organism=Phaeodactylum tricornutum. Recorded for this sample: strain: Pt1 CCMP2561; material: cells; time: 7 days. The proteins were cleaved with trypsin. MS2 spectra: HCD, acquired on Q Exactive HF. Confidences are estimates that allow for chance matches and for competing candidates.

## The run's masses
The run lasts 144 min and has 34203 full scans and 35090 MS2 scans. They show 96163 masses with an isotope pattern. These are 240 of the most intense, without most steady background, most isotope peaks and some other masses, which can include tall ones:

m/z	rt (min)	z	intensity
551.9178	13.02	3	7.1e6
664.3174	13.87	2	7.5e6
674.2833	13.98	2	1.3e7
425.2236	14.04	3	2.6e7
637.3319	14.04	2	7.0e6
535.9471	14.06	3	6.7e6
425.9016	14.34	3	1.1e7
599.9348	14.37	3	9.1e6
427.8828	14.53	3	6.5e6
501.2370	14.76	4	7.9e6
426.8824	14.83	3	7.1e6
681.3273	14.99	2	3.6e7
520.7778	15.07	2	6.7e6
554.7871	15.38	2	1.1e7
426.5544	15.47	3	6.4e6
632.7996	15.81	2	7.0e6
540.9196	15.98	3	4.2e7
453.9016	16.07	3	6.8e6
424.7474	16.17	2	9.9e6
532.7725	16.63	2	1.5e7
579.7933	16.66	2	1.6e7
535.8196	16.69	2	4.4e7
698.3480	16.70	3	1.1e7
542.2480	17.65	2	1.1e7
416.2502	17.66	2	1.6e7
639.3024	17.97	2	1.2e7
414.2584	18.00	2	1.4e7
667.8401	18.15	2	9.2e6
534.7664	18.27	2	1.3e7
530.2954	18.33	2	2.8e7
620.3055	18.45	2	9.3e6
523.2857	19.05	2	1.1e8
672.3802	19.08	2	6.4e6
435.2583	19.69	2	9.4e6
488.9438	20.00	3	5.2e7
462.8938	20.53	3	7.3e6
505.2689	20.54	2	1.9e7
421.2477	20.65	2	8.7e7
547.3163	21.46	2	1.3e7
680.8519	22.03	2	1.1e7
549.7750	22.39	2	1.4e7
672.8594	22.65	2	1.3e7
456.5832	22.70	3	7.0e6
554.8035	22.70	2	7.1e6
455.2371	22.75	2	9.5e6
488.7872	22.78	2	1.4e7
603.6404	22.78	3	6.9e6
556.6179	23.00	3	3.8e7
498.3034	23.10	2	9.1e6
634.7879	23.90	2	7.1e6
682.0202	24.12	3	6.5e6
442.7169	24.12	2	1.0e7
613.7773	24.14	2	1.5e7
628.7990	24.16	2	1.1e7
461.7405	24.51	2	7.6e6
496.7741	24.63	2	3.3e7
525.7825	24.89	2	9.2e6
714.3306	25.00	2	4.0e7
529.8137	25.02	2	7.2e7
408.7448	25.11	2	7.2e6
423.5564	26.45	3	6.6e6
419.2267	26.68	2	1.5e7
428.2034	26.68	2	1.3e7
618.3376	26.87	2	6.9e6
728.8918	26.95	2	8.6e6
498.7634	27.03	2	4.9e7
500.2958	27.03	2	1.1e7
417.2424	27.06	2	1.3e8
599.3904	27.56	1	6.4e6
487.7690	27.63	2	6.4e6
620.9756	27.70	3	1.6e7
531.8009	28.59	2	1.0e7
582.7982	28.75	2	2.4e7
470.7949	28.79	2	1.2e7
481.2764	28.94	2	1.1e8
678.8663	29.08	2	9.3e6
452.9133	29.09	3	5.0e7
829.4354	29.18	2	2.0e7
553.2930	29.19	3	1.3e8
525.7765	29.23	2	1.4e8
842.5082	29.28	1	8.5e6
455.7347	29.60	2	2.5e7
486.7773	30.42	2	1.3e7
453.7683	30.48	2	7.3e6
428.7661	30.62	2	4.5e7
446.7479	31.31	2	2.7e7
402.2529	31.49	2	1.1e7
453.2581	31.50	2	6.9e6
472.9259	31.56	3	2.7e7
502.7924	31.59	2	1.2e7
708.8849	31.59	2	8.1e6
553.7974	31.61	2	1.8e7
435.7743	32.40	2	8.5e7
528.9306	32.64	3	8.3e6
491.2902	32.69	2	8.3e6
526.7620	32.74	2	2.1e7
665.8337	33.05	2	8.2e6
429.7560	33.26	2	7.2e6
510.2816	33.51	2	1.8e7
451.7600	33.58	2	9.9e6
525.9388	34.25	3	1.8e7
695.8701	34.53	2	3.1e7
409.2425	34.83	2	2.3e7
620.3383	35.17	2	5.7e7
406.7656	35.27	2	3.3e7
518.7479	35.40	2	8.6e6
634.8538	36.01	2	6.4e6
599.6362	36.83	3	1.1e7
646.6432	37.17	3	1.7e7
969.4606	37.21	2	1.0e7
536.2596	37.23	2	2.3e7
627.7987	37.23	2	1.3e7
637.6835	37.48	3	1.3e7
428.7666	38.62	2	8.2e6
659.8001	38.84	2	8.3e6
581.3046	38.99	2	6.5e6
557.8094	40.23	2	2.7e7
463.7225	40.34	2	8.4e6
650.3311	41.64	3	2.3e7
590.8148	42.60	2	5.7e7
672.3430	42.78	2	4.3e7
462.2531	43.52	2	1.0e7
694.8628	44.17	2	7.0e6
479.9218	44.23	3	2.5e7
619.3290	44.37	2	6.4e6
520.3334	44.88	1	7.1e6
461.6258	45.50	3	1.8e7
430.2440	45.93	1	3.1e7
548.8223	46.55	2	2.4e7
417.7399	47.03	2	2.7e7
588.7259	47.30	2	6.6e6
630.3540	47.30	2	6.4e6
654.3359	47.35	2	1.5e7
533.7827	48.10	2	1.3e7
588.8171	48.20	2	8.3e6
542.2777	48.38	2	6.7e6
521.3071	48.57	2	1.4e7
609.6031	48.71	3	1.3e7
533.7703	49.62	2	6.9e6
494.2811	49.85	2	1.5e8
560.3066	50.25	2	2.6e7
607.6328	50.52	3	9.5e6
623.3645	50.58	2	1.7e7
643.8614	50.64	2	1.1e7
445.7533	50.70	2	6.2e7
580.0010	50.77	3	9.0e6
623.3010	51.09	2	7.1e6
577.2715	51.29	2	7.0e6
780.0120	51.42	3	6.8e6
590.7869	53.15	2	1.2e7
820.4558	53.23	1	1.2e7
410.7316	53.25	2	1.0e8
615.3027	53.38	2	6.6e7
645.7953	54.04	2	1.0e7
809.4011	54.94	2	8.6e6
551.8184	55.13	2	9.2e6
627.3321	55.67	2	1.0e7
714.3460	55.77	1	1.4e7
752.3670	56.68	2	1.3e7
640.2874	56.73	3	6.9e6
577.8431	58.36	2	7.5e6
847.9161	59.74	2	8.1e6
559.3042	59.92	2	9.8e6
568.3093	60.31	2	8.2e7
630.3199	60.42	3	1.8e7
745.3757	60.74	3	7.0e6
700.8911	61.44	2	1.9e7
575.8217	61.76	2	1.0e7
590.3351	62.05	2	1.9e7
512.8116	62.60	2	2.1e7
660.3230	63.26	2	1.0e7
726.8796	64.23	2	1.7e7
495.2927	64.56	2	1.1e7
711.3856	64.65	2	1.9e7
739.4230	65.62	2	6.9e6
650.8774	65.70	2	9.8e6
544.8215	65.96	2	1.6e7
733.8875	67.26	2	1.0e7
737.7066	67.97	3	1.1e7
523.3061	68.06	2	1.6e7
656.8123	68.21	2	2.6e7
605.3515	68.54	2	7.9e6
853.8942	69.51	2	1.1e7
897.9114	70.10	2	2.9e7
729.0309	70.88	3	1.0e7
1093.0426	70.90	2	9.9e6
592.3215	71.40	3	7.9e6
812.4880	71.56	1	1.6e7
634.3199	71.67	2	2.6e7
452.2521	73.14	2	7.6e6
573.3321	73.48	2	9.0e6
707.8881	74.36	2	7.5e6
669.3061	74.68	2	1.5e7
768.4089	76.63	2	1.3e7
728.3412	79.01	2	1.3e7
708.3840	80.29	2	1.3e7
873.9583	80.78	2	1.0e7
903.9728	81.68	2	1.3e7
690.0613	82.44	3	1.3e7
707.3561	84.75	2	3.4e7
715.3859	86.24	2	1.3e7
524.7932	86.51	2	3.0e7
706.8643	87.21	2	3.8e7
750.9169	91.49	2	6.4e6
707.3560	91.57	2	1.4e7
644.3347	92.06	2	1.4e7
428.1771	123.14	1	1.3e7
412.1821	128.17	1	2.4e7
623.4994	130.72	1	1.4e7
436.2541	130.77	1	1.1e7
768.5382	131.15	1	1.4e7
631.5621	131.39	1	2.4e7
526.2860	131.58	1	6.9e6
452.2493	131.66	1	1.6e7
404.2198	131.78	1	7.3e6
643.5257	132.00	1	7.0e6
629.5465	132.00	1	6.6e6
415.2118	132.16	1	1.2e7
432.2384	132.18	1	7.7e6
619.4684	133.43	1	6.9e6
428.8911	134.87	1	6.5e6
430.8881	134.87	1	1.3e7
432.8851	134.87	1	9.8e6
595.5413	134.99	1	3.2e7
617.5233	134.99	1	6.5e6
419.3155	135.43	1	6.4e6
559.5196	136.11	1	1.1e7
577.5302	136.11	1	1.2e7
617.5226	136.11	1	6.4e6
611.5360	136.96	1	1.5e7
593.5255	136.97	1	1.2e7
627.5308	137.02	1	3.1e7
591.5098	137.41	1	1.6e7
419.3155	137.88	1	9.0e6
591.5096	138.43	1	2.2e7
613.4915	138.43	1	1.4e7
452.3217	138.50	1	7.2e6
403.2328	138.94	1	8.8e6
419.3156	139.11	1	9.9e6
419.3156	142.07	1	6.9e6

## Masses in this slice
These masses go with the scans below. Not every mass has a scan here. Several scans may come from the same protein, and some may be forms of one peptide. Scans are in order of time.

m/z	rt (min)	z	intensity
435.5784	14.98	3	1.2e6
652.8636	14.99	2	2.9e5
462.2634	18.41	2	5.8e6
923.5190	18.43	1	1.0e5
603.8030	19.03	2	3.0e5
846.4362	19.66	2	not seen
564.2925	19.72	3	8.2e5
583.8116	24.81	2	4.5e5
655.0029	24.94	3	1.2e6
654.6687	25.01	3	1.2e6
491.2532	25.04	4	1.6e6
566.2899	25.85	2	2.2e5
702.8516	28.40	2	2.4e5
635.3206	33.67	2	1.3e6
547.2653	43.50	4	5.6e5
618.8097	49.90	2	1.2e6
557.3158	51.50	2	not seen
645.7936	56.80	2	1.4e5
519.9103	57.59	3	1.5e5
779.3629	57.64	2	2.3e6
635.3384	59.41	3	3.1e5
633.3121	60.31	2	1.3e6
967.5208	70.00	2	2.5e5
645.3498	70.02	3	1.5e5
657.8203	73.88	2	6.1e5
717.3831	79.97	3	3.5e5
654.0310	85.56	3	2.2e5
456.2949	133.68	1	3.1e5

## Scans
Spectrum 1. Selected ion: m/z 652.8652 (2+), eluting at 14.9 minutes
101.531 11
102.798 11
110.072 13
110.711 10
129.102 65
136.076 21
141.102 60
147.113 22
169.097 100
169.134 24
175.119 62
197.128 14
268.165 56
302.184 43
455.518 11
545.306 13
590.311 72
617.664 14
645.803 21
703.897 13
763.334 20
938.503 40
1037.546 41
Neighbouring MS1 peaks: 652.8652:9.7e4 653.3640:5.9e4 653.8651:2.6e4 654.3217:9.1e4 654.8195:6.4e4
Putative peptide: APVVGYKPSSATK (probable, 90%)
From: Uncharacterized protein (PHATR_46709, B5Y3J3)
Fragment ions: b2 at 169.097, y6 at 590.311, y1-H2O at 129.102, a2 at 141.102, b3 at 268.165, y10 at 1037.546, y9 at 938.503, int(PV-CO) at 169.134, y1 at 147.113, immonium Y at 136.076, int(PV) at 197.128

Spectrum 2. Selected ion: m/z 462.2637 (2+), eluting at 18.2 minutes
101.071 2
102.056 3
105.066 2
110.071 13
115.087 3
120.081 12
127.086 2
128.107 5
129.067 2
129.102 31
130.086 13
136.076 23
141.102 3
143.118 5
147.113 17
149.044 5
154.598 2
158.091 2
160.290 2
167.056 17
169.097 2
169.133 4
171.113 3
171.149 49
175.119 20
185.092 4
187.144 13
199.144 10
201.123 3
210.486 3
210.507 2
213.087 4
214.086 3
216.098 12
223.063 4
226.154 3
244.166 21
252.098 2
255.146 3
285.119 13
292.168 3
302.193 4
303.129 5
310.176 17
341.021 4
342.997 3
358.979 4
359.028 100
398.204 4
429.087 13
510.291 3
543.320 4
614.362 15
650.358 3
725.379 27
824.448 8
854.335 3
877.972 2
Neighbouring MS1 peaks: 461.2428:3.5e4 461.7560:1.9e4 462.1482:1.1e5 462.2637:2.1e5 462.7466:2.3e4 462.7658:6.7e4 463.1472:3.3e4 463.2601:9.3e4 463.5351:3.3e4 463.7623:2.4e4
Putative peptide: VVSQSLYK (secure, 98%)
From: Uncharacterized protein (PHATR_46709, B5Y3J3)
Fragment ions: a2 at 171.149, y1-H2O at 129.102, y6 at 725.379, immonium Y at 136.076, y1 at 147.113, y2 at 310.176, y1-NH3 at 130.086, int(SQS-H2O) at 285.119, b2 at 199.144, y7 at 824.448, int(SQS) at 303.129, y4 at 510.291, immonium Q at 101.071

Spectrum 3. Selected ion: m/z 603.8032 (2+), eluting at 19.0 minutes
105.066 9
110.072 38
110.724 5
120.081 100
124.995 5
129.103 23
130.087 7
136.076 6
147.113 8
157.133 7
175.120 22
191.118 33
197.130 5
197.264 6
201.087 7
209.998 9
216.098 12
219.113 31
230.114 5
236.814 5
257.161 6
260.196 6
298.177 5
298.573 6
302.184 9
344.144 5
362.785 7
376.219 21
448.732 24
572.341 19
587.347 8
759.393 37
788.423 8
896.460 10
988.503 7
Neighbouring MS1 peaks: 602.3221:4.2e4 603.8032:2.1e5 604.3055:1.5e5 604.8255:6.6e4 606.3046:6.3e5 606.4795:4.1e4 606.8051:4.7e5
Putative peptide: FAAEESPVTQK (secure, 99%)
From: Uncharacterized protein (PTTT1_LOCUS50242, A0A8J9SHP5)
Fragment ions: immonium F at 120.081, a2 at 191.118, b2 at 219.113, y1-H2O at 129.103, y3 at 376.219, y5 at 572.341, y7 at 788.423, y1 at 147.113, y9 at 988.503, int(AE) at 201.087, y1-NH3 at 130.087, y2-H2O at 257.161, int(TQ) at 230.114, int(PVT) at 298.177, int(PV) at 197.130

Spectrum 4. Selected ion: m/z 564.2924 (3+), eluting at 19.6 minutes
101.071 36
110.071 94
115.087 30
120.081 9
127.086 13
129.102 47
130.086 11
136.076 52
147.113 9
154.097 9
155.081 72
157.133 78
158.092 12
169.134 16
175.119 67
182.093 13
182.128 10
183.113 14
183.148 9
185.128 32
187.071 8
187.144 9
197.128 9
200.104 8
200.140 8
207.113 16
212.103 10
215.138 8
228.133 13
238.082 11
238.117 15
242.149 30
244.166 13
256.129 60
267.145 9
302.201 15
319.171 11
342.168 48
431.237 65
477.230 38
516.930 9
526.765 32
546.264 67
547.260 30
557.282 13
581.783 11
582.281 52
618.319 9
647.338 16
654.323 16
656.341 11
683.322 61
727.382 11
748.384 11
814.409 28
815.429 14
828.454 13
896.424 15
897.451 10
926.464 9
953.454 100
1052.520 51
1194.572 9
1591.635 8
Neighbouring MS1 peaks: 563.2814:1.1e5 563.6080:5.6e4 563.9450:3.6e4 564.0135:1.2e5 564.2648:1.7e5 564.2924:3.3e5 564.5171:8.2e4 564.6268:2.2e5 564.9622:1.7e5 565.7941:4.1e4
Putative peptide: AAPGTLQVGGGVHDANAR (probable, 90%)
From: 1-(5-phosphoribosyl)-5-[(5-phosphoribosylamino)methylideneamino]imidazole-4-carboxamideisomerase (PHATRDRAFT_50453, B7GE60)
Fragment ions: y10 at 953.454, immonium H at 110.071, int(PG) at 155.081, y5 at 546.264, y1 at 175.119, y4 at 431.237, y6 at 683.322, int(PGT) at 256.129, y12-NH3^2 at 582.281, y11 at 1052.520, y6^2 at 342.168, y10^2 at 477.230, immonium Q at 101.071, y11^2 at 526.765, int(LQ) at 242.149, a2 at 115.087, y13^2 at 647.338, y9 at 896.424, int(PGT-H2O) at 238.117, int(QV) at 228.133, int(PG-CO) at 127.086, y1-NH3 at 158.092, y12-H2O^2 at 581.783, y16^3 at 516.930, int(TL-H2O) at 197.128, int(TL-CO) at 187.144, int(DA) at 187.071, int(QV-CO) at 200.140, int(TL) at 215.138

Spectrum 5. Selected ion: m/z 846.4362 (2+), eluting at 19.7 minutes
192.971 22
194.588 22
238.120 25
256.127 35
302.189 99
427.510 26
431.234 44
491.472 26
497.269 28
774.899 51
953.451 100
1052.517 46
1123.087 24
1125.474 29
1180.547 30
Putative peptide: AAPGTLQVGGGVHDANAR with an M+1 precursor (uncertain, 60%)
From: 1-(5-phosphoribosyl)-5-[(5-phosphoribosylamino)methylideneamino]imidazole-4-carboxamideisomerase (PHATRDRAFT_50453, B7GE60), if the peptide is right
Fragment ions: y10 at 953.451, y16^2 at 774.899, y11 at 1052.517, y4 at 431.234, int(PGT) at 256.127, int(PGTLQ) at 497.269, int(PGT-H2O) at 238.120

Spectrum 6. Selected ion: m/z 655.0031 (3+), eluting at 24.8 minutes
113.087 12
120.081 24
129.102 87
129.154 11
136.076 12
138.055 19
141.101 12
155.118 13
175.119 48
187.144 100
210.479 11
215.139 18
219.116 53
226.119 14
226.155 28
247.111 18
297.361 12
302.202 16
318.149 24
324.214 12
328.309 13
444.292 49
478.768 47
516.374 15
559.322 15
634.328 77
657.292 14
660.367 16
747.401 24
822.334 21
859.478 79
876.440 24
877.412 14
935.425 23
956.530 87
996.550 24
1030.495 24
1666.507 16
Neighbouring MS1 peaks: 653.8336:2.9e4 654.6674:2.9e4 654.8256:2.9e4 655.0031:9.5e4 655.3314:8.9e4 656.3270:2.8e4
Putative peptide: KDESTSSSLAPPKPTNFR with an M+1 precursor (probable, 90%)
From: Uncharacterized protein (PHATR_46709, B5Y3J3)
Fragment ions: y8 at 956.530, y7 at 859.478, y5 at 634.328, y1 at 175.119, y8^2 at 478.768, immonium F at 120.081, b9 at 935.425, b8 at 822.334, b2-H2O at 226.119

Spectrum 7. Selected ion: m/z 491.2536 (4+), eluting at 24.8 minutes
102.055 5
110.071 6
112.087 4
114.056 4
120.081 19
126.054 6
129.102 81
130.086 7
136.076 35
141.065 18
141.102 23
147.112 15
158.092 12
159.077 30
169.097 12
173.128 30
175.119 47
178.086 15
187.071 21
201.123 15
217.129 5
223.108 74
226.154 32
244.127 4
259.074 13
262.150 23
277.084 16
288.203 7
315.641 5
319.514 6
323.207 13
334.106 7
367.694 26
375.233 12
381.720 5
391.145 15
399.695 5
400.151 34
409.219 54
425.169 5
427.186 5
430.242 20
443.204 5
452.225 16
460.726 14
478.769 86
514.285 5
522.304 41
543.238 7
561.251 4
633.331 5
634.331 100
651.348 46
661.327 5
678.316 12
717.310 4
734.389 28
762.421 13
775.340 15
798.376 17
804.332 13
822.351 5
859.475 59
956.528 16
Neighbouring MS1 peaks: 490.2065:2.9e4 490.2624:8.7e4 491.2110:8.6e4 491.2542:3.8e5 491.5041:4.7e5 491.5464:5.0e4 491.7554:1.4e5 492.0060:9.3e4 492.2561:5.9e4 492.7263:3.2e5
Putative peptide: KDESTSSSLAPPKPTNFR (secure, 99%)
From: Uncharacterized protein (PHATR_46709, B5Y3J3)
Fragment ions: y5 at 634.331, y8^2 at 478.769, y7 at 859.475, y1 at 175.119, y7^2 at 430.242, immonium F at 120.081, y8 at 956.528, b3-H2O^2 at 178.086, y6 at 762.421, int(PPK) at 323.207, b8-H2O at 804.332, y1-NH3 at 158.092, b5-H2O at 543.238, y8^3 at 319.514, b6-H2O^2 at 315.641, immonium E at 102.055, y9^2 at 514.285, y6^2 at 381.720, b8 at 822.351, b7-H2O at 717.310, b5 at 561.251, b2-NH3^2 at 114.056, b2 at 244.127, immonium R-NH3 at 112.087

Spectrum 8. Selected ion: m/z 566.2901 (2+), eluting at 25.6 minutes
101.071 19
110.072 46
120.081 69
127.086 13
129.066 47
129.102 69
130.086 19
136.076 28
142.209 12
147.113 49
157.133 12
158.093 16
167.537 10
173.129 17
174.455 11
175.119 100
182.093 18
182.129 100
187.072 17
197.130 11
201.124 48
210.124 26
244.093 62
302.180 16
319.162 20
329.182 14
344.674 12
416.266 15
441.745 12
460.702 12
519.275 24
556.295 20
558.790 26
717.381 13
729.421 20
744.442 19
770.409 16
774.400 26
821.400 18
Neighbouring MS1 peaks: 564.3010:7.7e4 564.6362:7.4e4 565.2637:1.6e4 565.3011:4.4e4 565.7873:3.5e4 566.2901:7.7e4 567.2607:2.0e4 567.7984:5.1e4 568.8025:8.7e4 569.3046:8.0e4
Putative peptide: GADIGPTSIDGK with an M+1 precursor (secure, 98%)
From: Uncharacterized protein (PHATR_46709, B5Y3J3)
Fragment ions: y1-H2O at 129.102, b3 at 244.093, y1 at 147.113, b2 at 129.066, y8 at 774.400, y5 at 519.275, y3 at 319.162, a2 at 101.071, y1-NH3 at 130.086, y7 at 717.381

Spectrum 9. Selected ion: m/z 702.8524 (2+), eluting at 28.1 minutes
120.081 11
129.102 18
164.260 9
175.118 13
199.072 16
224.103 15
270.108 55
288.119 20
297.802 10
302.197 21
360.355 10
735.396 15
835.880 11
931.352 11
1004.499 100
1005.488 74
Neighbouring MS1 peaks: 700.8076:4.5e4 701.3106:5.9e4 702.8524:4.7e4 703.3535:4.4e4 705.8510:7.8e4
Putative peptide: ESAIPGDSVTSVSR (probable, 90%)
From: Uncharacterized protein (PHATR_46709, B5Y3J3)
Fragment ions: y10 at 1004.499, b3-H2O at 270.108, b3 at 288.119, b2-H2O at 199.072, y7 at 735.396, y1 at 175.118

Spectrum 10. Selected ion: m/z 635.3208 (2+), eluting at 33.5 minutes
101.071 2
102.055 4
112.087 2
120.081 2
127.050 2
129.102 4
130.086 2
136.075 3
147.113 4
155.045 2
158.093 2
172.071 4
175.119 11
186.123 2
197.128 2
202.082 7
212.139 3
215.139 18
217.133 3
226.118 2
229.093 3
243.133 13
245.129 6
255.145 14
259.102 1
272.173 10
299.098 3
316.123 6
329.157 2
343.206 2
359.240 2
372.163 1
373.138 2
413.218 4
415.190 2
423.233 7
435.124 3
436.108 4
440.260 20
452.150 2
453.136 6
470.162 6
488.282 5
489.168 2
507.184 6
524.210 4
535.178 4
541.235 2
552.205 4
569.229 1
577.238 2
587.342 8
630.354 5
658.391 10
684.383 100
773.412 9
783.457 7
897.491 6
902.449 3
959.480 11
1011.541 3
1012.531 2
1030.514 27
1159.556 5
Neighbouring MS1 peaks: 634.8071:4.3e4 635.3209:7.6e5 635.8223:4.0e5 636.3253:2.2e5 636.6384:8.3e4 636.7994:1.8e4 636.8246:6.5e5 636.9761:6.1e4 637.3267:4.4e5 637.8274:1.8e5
Putative peptide: GNSNNVPFPAPR (secure, 99%)
From: Uncharacterized protein (PHATR_46709, B5Y3J3)
Fragment ions: y6 at 684.383, y4 at 440.260, y2-NH3 at 255.145, y1 at 175.119, y2 at 272.173, y5 at 587.342, int(NS) at 202.082, y7 at 783.457, y4-NH3 at 423.233, y8 at 897.491, int(NSN) at 316.123, int(PF) at 245.129, b5-NH3 at 470.162, b2 at 172.071, int(PFPA) at 413.218, int(PF-CO) at 217.133, int(NN) at 229.093, y9 at 1011.541, immonium F at 120.081, y3 at 343.206, y1-NH3 at 158.093, int(VP) at 197.128, int(SNNV) at 415.190, immonium R-NH3 at 112.087, b2-NH3 at 155.045, b6-NH3 at 569.229, b3 at 259.102

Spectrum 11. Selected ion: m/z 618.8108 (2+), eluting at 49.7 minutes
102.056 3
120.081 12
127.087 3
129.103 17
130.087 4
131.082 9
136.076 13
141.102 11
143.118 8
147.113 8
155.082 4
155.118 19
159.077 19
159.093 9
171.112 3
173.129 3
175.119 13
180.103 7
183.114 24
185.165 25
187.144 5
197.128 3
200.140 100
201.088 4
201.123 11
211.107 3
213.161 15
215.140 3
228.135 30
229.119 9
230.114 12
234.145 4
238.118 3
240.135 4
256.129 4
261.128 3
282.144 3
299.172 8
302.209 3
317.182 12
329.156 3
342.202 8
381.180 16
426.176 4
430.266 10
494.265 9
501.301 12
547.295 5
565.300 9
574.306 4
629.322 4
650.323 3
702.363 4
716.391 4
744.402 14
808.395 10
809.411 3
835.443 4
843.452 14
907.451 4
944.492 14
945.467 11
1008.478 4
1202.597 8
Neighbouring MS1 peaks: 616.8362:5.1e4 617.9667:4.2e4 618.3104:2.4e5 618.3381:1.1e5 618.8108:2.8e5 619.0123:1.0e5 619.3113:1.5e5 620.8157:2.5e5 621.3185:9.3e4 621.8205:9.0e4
Putative peptide: NIAEGWALM[Oxidation]SK with an M+1 precursor (secure, 99%)
From: Uncharacterized protein (PHATR_46709, B5Y3J3)
Fragment ions: a2 at 200.140, b2 at 228.135, y1-H2O at 129.103, y3 at 381.180, y7-CH4SO at 744.402, y5-CH4SO at 501.301, y3-CH4SO at 317.182, y7 at 808.395, y4-CH4SO at 430.266, y5 at 565.300, y4 at 494.265, immonium W at 159.093, y1 at 147.113, b3 at 299.172, y5-H2O at 547.295, y1-NH3 at 130.087, y9 at 1008.478, y2 at 234.145, b2-NH3 at 211.107, immonium E at 102.056, b3-NH3 at 282.144

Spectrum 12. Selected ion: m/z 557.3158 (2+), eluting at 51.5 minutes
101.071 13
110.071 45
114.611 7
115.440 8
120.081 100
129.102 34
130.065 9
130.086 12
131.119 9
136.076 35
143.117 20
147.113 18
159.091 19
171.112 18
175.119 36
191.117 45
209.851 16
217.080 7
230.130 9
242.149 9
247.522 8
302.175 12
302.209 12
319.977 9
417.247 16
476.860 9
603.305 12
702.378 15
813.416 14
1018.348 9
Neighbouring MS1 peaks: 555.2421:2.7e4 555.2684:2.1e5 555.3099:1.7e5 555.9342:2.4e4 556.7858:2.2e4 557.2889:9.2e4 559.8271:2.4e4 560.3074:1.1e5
Putative peptide: AVLQVADLER (secure, 99%)
From: T-complex protein 1 subunit epsilon (PHATRDRAFT_21430, B7G2T8)
Fragment ions: y1 at 175.119, a2 at 143.117, b2 at 171.112, y3 at 417.247, y6 at 702.378, y7-NH3 at 813.416, immonium Q at 101.071, y5 at 603.305

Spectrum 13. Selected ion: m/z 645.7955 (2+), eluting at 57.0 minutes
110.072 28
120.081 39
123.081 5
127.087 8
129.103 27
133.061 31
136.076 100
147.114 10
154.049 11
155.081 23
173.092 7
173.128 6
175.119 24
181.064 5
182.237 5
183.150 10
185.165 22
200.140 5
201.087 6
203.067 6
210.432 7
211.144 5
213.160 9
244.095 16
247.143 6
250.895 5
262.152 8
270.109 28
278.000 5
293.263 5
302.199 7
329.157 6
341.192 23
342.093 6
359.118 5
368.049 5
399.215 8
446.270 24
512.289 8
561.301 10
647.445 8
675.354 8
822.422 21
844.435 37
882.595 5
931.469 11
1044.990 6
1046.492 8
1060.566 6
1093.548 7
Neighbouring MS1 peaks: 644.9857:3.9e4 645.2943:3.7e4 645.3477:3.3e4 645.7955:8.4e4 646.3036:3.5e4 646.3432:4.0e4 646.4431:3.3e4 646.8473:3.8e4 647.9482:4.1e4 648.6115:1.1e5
Putative peptide: DQDSPWDAISR with an M+1 precursor (secure, 99%)
From: Uncharacterized protein (PHATR_46709, B5Y3J3)
Fragment ions: y7 at 844.435, y4 at 446.270, y1 at 175.119, b2 at 244.095, y8 at 931.469, y5 at 561.301, y2 at 262.152, y9 at 1046.492, b3-NH3 at 342.093, b3 at 359.118

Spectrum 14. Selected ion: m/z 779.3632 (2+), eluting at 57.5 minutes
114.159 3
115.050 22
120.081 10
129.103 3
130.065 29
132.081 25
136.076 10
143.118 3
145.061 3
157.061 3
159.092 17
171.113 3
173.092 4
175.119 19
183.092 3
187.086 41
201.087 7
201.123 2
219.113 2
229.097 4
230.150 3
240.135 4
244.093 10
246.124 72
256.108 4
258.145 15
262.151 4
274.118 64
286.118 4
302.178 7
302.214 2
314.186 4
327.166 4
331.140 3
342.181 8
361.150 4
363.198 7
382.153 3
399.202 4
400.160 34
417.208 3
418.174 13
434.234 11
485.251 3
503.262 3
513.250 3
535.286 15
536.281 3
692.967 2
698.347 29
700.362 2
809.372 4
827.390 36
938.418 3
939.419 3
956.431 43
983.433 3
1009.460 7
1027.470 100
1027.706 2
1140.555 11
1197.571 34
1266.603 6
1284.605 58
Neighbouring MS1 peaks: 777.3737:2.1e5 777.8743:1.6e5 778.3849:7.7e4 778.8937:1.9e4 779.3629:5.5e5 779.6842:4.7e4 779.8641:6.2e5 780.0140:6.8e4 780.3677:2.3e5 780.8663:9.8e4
Putative peptide: SWSGIAEEYTATSR (secure, 99%)
From: Uncharacterized protein (PHATR_46709, B5Y3J3)
Fragment ions: y9 at 1027.470, a2 at 246.124, b2 at 274.118, y12 at 1284.605, y8 at 956.431, y7 at 827.390, y11 at 1197.571, b4-H2O at 400.160, y6 at 698.347, y1 at 175.119, immonium W at 159.092, y5 at 535.286, int(SGI) at 258.145, b4 at 418.174, y4 at 434.234, y10 at 1140.555, immonium Y at 136.076, int(AE) at 201.087, y9-H2O at 1009.460, y3 at 363.198, y12-H2O at 1266.603, b3 at 361.150, b2-H2O at 256.108, y2 at 262.151, int(TA) at 173.092, y7-H2O at 809.372, int(SGI-H2O) at 240.135, y8-H2O+i at 939.419, int(GI) at 171.113, b5-H2O at 513.250, y8-H2O at 938.418, int(SG) at 145.061, int(WSG) at 331.140, y4-NH3 at 417.208, int(GI-CO) at 143.118

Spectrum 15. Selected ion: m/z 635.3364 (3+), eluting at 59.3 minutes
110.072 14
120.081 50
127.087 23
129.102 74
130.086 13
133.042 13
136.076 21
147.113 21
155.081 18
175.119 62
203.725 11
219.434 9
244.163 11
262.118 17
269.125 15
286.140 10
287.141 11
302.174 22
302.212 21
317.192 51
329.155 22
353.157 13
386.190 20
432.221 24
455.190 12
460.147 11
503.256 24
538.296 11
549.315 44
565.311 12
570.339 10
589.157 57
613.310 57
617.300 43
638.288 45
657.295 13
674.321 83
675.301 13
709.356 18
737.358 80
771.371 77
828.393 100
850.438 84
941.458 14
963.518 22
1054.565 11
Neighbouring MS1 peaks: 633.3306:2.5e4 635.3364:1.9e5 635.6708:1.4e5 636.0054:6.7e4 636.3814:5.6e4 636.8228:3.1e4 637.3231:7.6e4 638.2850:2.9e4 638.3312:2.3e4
Putative peptide: DGLTGGHVILLGPGNADAAR (secure, 99%)
From: 1-(5-phosphoribosyl)-5-[(5-phosphoribosylamino)methylideneamino]imidazole-4-carboxamideisomerase (PHATRDRAFT_50453, B7GE60)
Fragment ions: y9 at 828.393, b9 at 850.438, y7 at 674.321, b8 at 737.358, y8 at 771.371, y1 at 175.119, y3 at 317.192, b7 at 638.288, y6 at 617.300, y5 at 503.256, y4 at 432.221, int(GP-CO) at 127.087, y7-NH3^2 at 329.155, b10 at 963.518, y8^2 at 386.190, int(GP) at 155.081, a8 at 709.356, int(PGN) at 269.125, immonium H at 110.072, y7-NH3 at 657.295, int(TGGH) at 353.157, int(PGNAD) at 455.190, y11 at 1054.565, b3 at 286.140

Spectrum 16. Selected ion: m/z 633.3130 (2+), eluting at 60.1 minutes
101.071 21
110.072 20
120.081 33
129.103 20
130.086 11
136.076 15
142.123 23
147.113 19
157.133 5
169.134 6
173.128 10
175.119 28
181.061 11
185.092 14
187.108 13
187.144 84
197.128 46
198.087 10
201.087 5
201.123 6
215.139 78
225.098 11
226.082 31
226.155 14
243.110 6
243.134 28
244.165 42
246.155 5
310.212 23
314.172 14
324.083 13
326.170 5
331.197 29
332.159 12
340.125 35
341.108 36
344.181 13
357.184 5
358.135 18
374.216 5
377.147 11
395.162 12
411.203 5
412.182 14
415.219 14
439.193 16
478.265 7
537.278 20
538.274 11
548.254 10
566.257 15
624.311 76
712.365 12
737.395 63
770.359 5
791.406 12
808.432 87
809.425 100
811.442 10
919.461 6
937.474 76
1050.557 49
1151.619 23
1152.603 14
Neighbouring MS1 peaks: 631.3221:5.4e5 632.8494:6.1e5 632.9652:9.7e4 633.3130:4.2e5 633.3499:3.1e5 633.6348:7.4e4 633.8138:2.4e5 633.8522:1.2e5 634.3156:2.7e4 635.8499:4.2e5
Putative peptide: QNDVPSFFSPK (secure, 99%)
From: Uncharacterized protein (PHATR_46709, B5Y3J3)
Fragment ions: y7 at 809.425, precursor-H2O^2 at 624.311, y2 at 244.165, b3-NH3 at 341.108, b3-H2O at 340.125, immonium F at 120.081, b2-NH3 at 226.082, y3 at 331.197, a1 at 101.071, y1-H2O at 129.103, y1 at 147.113, b3 at 358.135, b4-H2O at 439.193, int(PSFFS) at 566.257, y2-H2O at 226.155, y3-NH3 at 314.172, y7-H2O at 791.406, int(PSF) at 332.159, y6 at 712.365, b2-H2O at 225.098, y1-NH3 at 130.086, y4 at 478.265, b2 at 243.110

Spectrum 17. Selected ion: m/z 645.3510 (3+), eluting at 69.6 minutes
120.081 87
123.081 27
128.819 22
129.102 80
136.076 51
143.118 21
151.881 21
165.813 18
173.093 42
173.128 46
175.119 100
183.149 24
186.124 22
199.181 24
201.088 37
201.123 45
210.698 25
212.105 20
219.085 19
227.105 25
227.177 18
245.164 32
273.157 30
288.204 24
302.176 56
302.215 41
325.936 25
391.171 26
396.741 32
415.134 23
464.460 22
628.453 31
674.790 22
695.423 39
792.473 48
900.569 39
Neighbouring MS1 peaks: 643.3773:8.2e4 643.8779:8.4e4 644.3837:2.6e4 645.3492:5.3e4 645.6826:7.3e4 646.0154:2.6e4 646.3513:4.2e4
Putative peptide: SISQSNSLDPIPPNVPLR (probable, 90%)
From: Uncharacterized protein (PHATR_46709, B5Y3J3)
Fragment ions: y1 at 175.119, y7 at 792.473, a2 at 173.128, b2 at 201.123, y6 at 695.423, y7^2 at 396.741, y2 at 288.204

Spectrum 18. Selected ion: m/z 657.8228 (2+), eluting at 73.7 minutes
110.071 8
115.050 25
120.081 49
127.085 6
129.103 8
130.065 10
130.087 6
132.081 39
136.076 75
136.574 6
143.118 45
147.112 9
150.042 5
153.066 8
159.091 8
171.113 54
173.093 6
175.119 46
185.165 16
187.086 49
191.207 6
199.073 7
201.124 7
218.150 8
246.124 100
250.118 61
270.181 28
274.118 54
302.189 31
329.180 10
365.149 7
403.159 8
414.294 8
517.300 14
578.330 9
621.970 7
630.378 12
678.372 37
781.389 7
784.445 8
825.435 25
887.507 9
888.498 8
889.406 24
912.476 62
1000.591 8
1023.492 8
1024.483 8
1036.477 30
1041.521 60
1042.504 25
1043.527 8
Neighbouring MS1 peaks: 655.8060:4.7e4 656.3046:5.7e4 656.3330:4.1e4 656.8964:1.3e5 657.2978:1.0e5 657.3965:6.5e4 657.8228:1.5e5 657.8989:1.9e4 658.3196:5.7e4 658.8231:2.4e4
Putative peptide: SWESFTTSLTR (secure, 99%)
From: Uncharacterized protein (PHATR_46709, B5Y3J3)
Fragment ions: a2 at 246.124, y8 at 912.476, y9 at 1041.521, b2 at 274.118, immonium F at 120.081, y1 at 175.119, y6 at 678.372, y7 at 825.435, immonium W at 159.091, y9-H2O at 1023.492, y9-NH3 at 1024.483, b3 at 403.159

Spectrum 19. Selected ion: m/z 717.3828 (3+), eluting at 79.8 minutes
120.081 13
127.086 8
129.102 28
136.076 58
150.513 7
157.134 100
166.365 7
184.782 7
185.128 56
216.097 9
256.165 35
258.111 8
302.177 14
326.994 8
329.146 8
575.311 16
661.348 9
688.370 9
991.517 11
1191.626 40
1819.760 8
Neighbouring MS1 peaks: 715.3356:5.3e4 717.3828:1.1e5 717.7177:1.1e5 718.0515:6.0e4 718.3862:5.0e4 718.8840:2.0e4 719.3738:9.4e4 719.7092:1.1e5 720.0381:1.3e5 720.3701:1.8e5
Putative peptide: AIALYEQAVSLSSLEGEKNK (probable, 90%)
From: Uncharacterized protein (PHATR_46709, B5Y3J3)
Fragment ions: a2 at 157.134, immonium Y at 136.076, b2 at 185.128, y11 at 1191.626, b3 at 256.165, y1-H2O at 129.102, y5 at 575.311, y9 at 991.517, b6 at 661.348, int(EQA) at 329.146

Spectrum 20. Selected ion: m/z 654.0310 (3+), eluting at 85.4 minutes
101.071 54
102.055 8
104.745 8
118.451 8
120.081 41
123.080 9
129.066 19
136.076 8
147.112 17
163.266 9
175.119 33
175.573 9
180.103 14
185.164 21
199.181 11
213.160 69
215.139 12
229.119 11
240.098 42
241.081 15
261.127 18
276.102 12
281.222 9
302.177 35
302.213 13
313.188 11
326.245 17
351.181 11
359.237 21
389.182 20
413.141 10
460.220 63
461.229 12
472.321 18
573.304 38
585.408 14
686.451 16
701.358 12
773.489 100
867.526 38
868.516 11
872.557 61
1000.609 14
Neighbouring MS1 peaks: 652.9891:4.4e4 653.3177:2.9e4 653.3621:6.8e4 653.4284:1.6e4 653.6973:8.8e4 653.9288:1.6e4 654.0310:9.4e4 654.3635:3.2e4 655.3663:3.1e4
Putative peptide: IM[Oxidation]QALQQEQVSTLLALR with an M+2 precursor (secure, 99%)
From: Uncharacterized protein (PHATR_46709, B5Y3J3)
Fragment ions: y7 at 773.489, b4 at 460.220, y8 at 872.557, immonium Q at 101.071, b5 at 573.304, y1 at 175.119, y3 at 359.237, b3 at 389.182, b2 at 261.127, y4 at 472.321, y6 at 686.451, y9 at 1000.609, y5 at 585.408, int(TL) at 215.139, b6 at 701.358, immonium E at 102.055

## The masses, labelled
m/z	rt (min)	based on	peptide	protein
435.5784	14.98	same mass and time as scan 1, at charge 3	APVVGYKPSSATK	Uncharacterized protein (B5Y3J3)
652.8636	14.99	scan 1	APVVGYKPSSATK	Uncharacterized protein (B5Y3J3)
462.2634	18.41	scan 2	VVSQSLYK	Uncharacterized protein (B5Y3J3)
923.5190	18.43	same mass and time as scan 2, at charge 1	VVSQSLYK	Uncharacterized protein (B5Y3J3)
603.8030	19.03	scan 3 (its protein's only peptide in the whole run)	FAAEESPVTQK	Uncharacterized protein (A0A8J9SHP5) (rests on one peptide)
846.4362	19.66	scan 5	AAPGTLQVGGGVHDANAR with an M+1 precursor (uncertain)	1-(5-phosphoribosyl)-5-[(5-phosphoribosylamino)methylideneamino]imidazole-4-carboxamideisomerase (B7GE60), if the peptide is right
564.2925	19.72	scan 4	AAPGTLQVGGGVHDANAR	1-(5-phosphoribosyl)-5-[(5-phosphoribosylamino)methylideneamino]imidazole-4-carboxamideisomerase (B7GE60)
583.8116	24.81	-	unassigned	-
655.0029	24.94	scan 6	KDESTSSSLAPPKPTNFR with an M+1 precursor	Uncharacterized protein (B5Y3J3)
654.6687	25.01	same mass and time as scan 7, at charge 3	KDESTSSSLAPPKPTNFR	Uncharacterized protein (B5Y3J3)
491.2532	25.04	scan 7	KDESTSSSLAPPKPTNFR	Uncharacterized protein (B5Y3J3)
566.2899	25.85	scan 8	GADIGPTSIDGK with an M+1 precursor	Uncharacterized protein (B5Y3J3)
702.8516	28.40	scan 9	ESAIPGDSVTSVSR	Uncharacterized protein (B5Y3J3)
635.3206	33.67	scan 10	GNSNNVPFPAPR	Uncharacterized protein (B5Y3J3)
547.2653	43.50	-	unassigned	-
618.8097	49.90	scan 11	NIAEGWALM[Oxidation]SK with an M+1 precursor	Uncharacterized protein (B5Y3J3)
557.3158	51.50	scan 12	AVLQVADLER	T-complex protein 1 subunit epsilon (B7G2T8)
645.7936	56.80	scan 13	DQDSPWDAISR with an M+1 precursor	Uncharacterized protein (B5Y3J3)
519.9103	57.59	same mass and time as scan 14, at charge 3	SWSGIAEEYTATSR	Uncharacterized protein (B5Y3J3)
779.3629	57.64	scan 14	SWSGIAEEYTATSR	Uncharacterized protein (B5Y3J3)
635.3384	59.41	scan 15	DGLTGGHVILLGPGNADAAR	1-(5-phosphoribosyl)-5-[(5-phosphoribosylamino)methylideneamino]imidazole-4-carboxamideisomerase (B7GE60)
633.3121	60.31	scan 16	QNDVPSFFSPK	Uncharacterized protein (B5Y3J3)
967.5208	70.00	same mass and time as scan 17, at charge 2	SISQSNSLDPIPPNVPLR	Uncharacterized protein (B5Y3J3)
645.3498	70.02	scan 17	SISQSNSLDPIPPNVPLR	Uncharacterized protein (B5Y3J3)
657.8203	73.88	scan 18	SWESFTTSLTR	Uncharacterized protein (B5Y3J3)
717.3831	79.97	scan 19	AIALYEQAVSLSSLEGEKNK	Uncharacterized protein (B5Y3J3)
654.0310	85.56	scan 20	IM[Oxidation]QALQQEQVSTLLALR with an M+2 precursor	Uncharacterized protein (B5Y3J3)
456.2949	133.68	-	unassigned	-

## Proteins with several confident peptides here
- Scans 1, 2, 6, 7, 8, 9, 10, 11, 13, 14, 16, 17, 18, 19 and 20: 14 peptides of Uncharacterized protein (PHATR_46709, B5Y3J3). These scans cover residues 94-105, 113-132, 165-181, 275-298, 342-363, 444-457, 470-477, 606-623, 731-744, 775-797 and 843-860 of its 948 residues.
- Scans 4 and 15: 2 peptides of 1-(5-phosphoribosyl)-5-[(5-phosphoribosylamino)methylideneamino]imidazole-4-carboxamideisomerase (PHATRDRAFT_50453, B7GE60). These scans cover residues 64-83 and 88-105 of its 279 residues. Scan 5 may belong here too.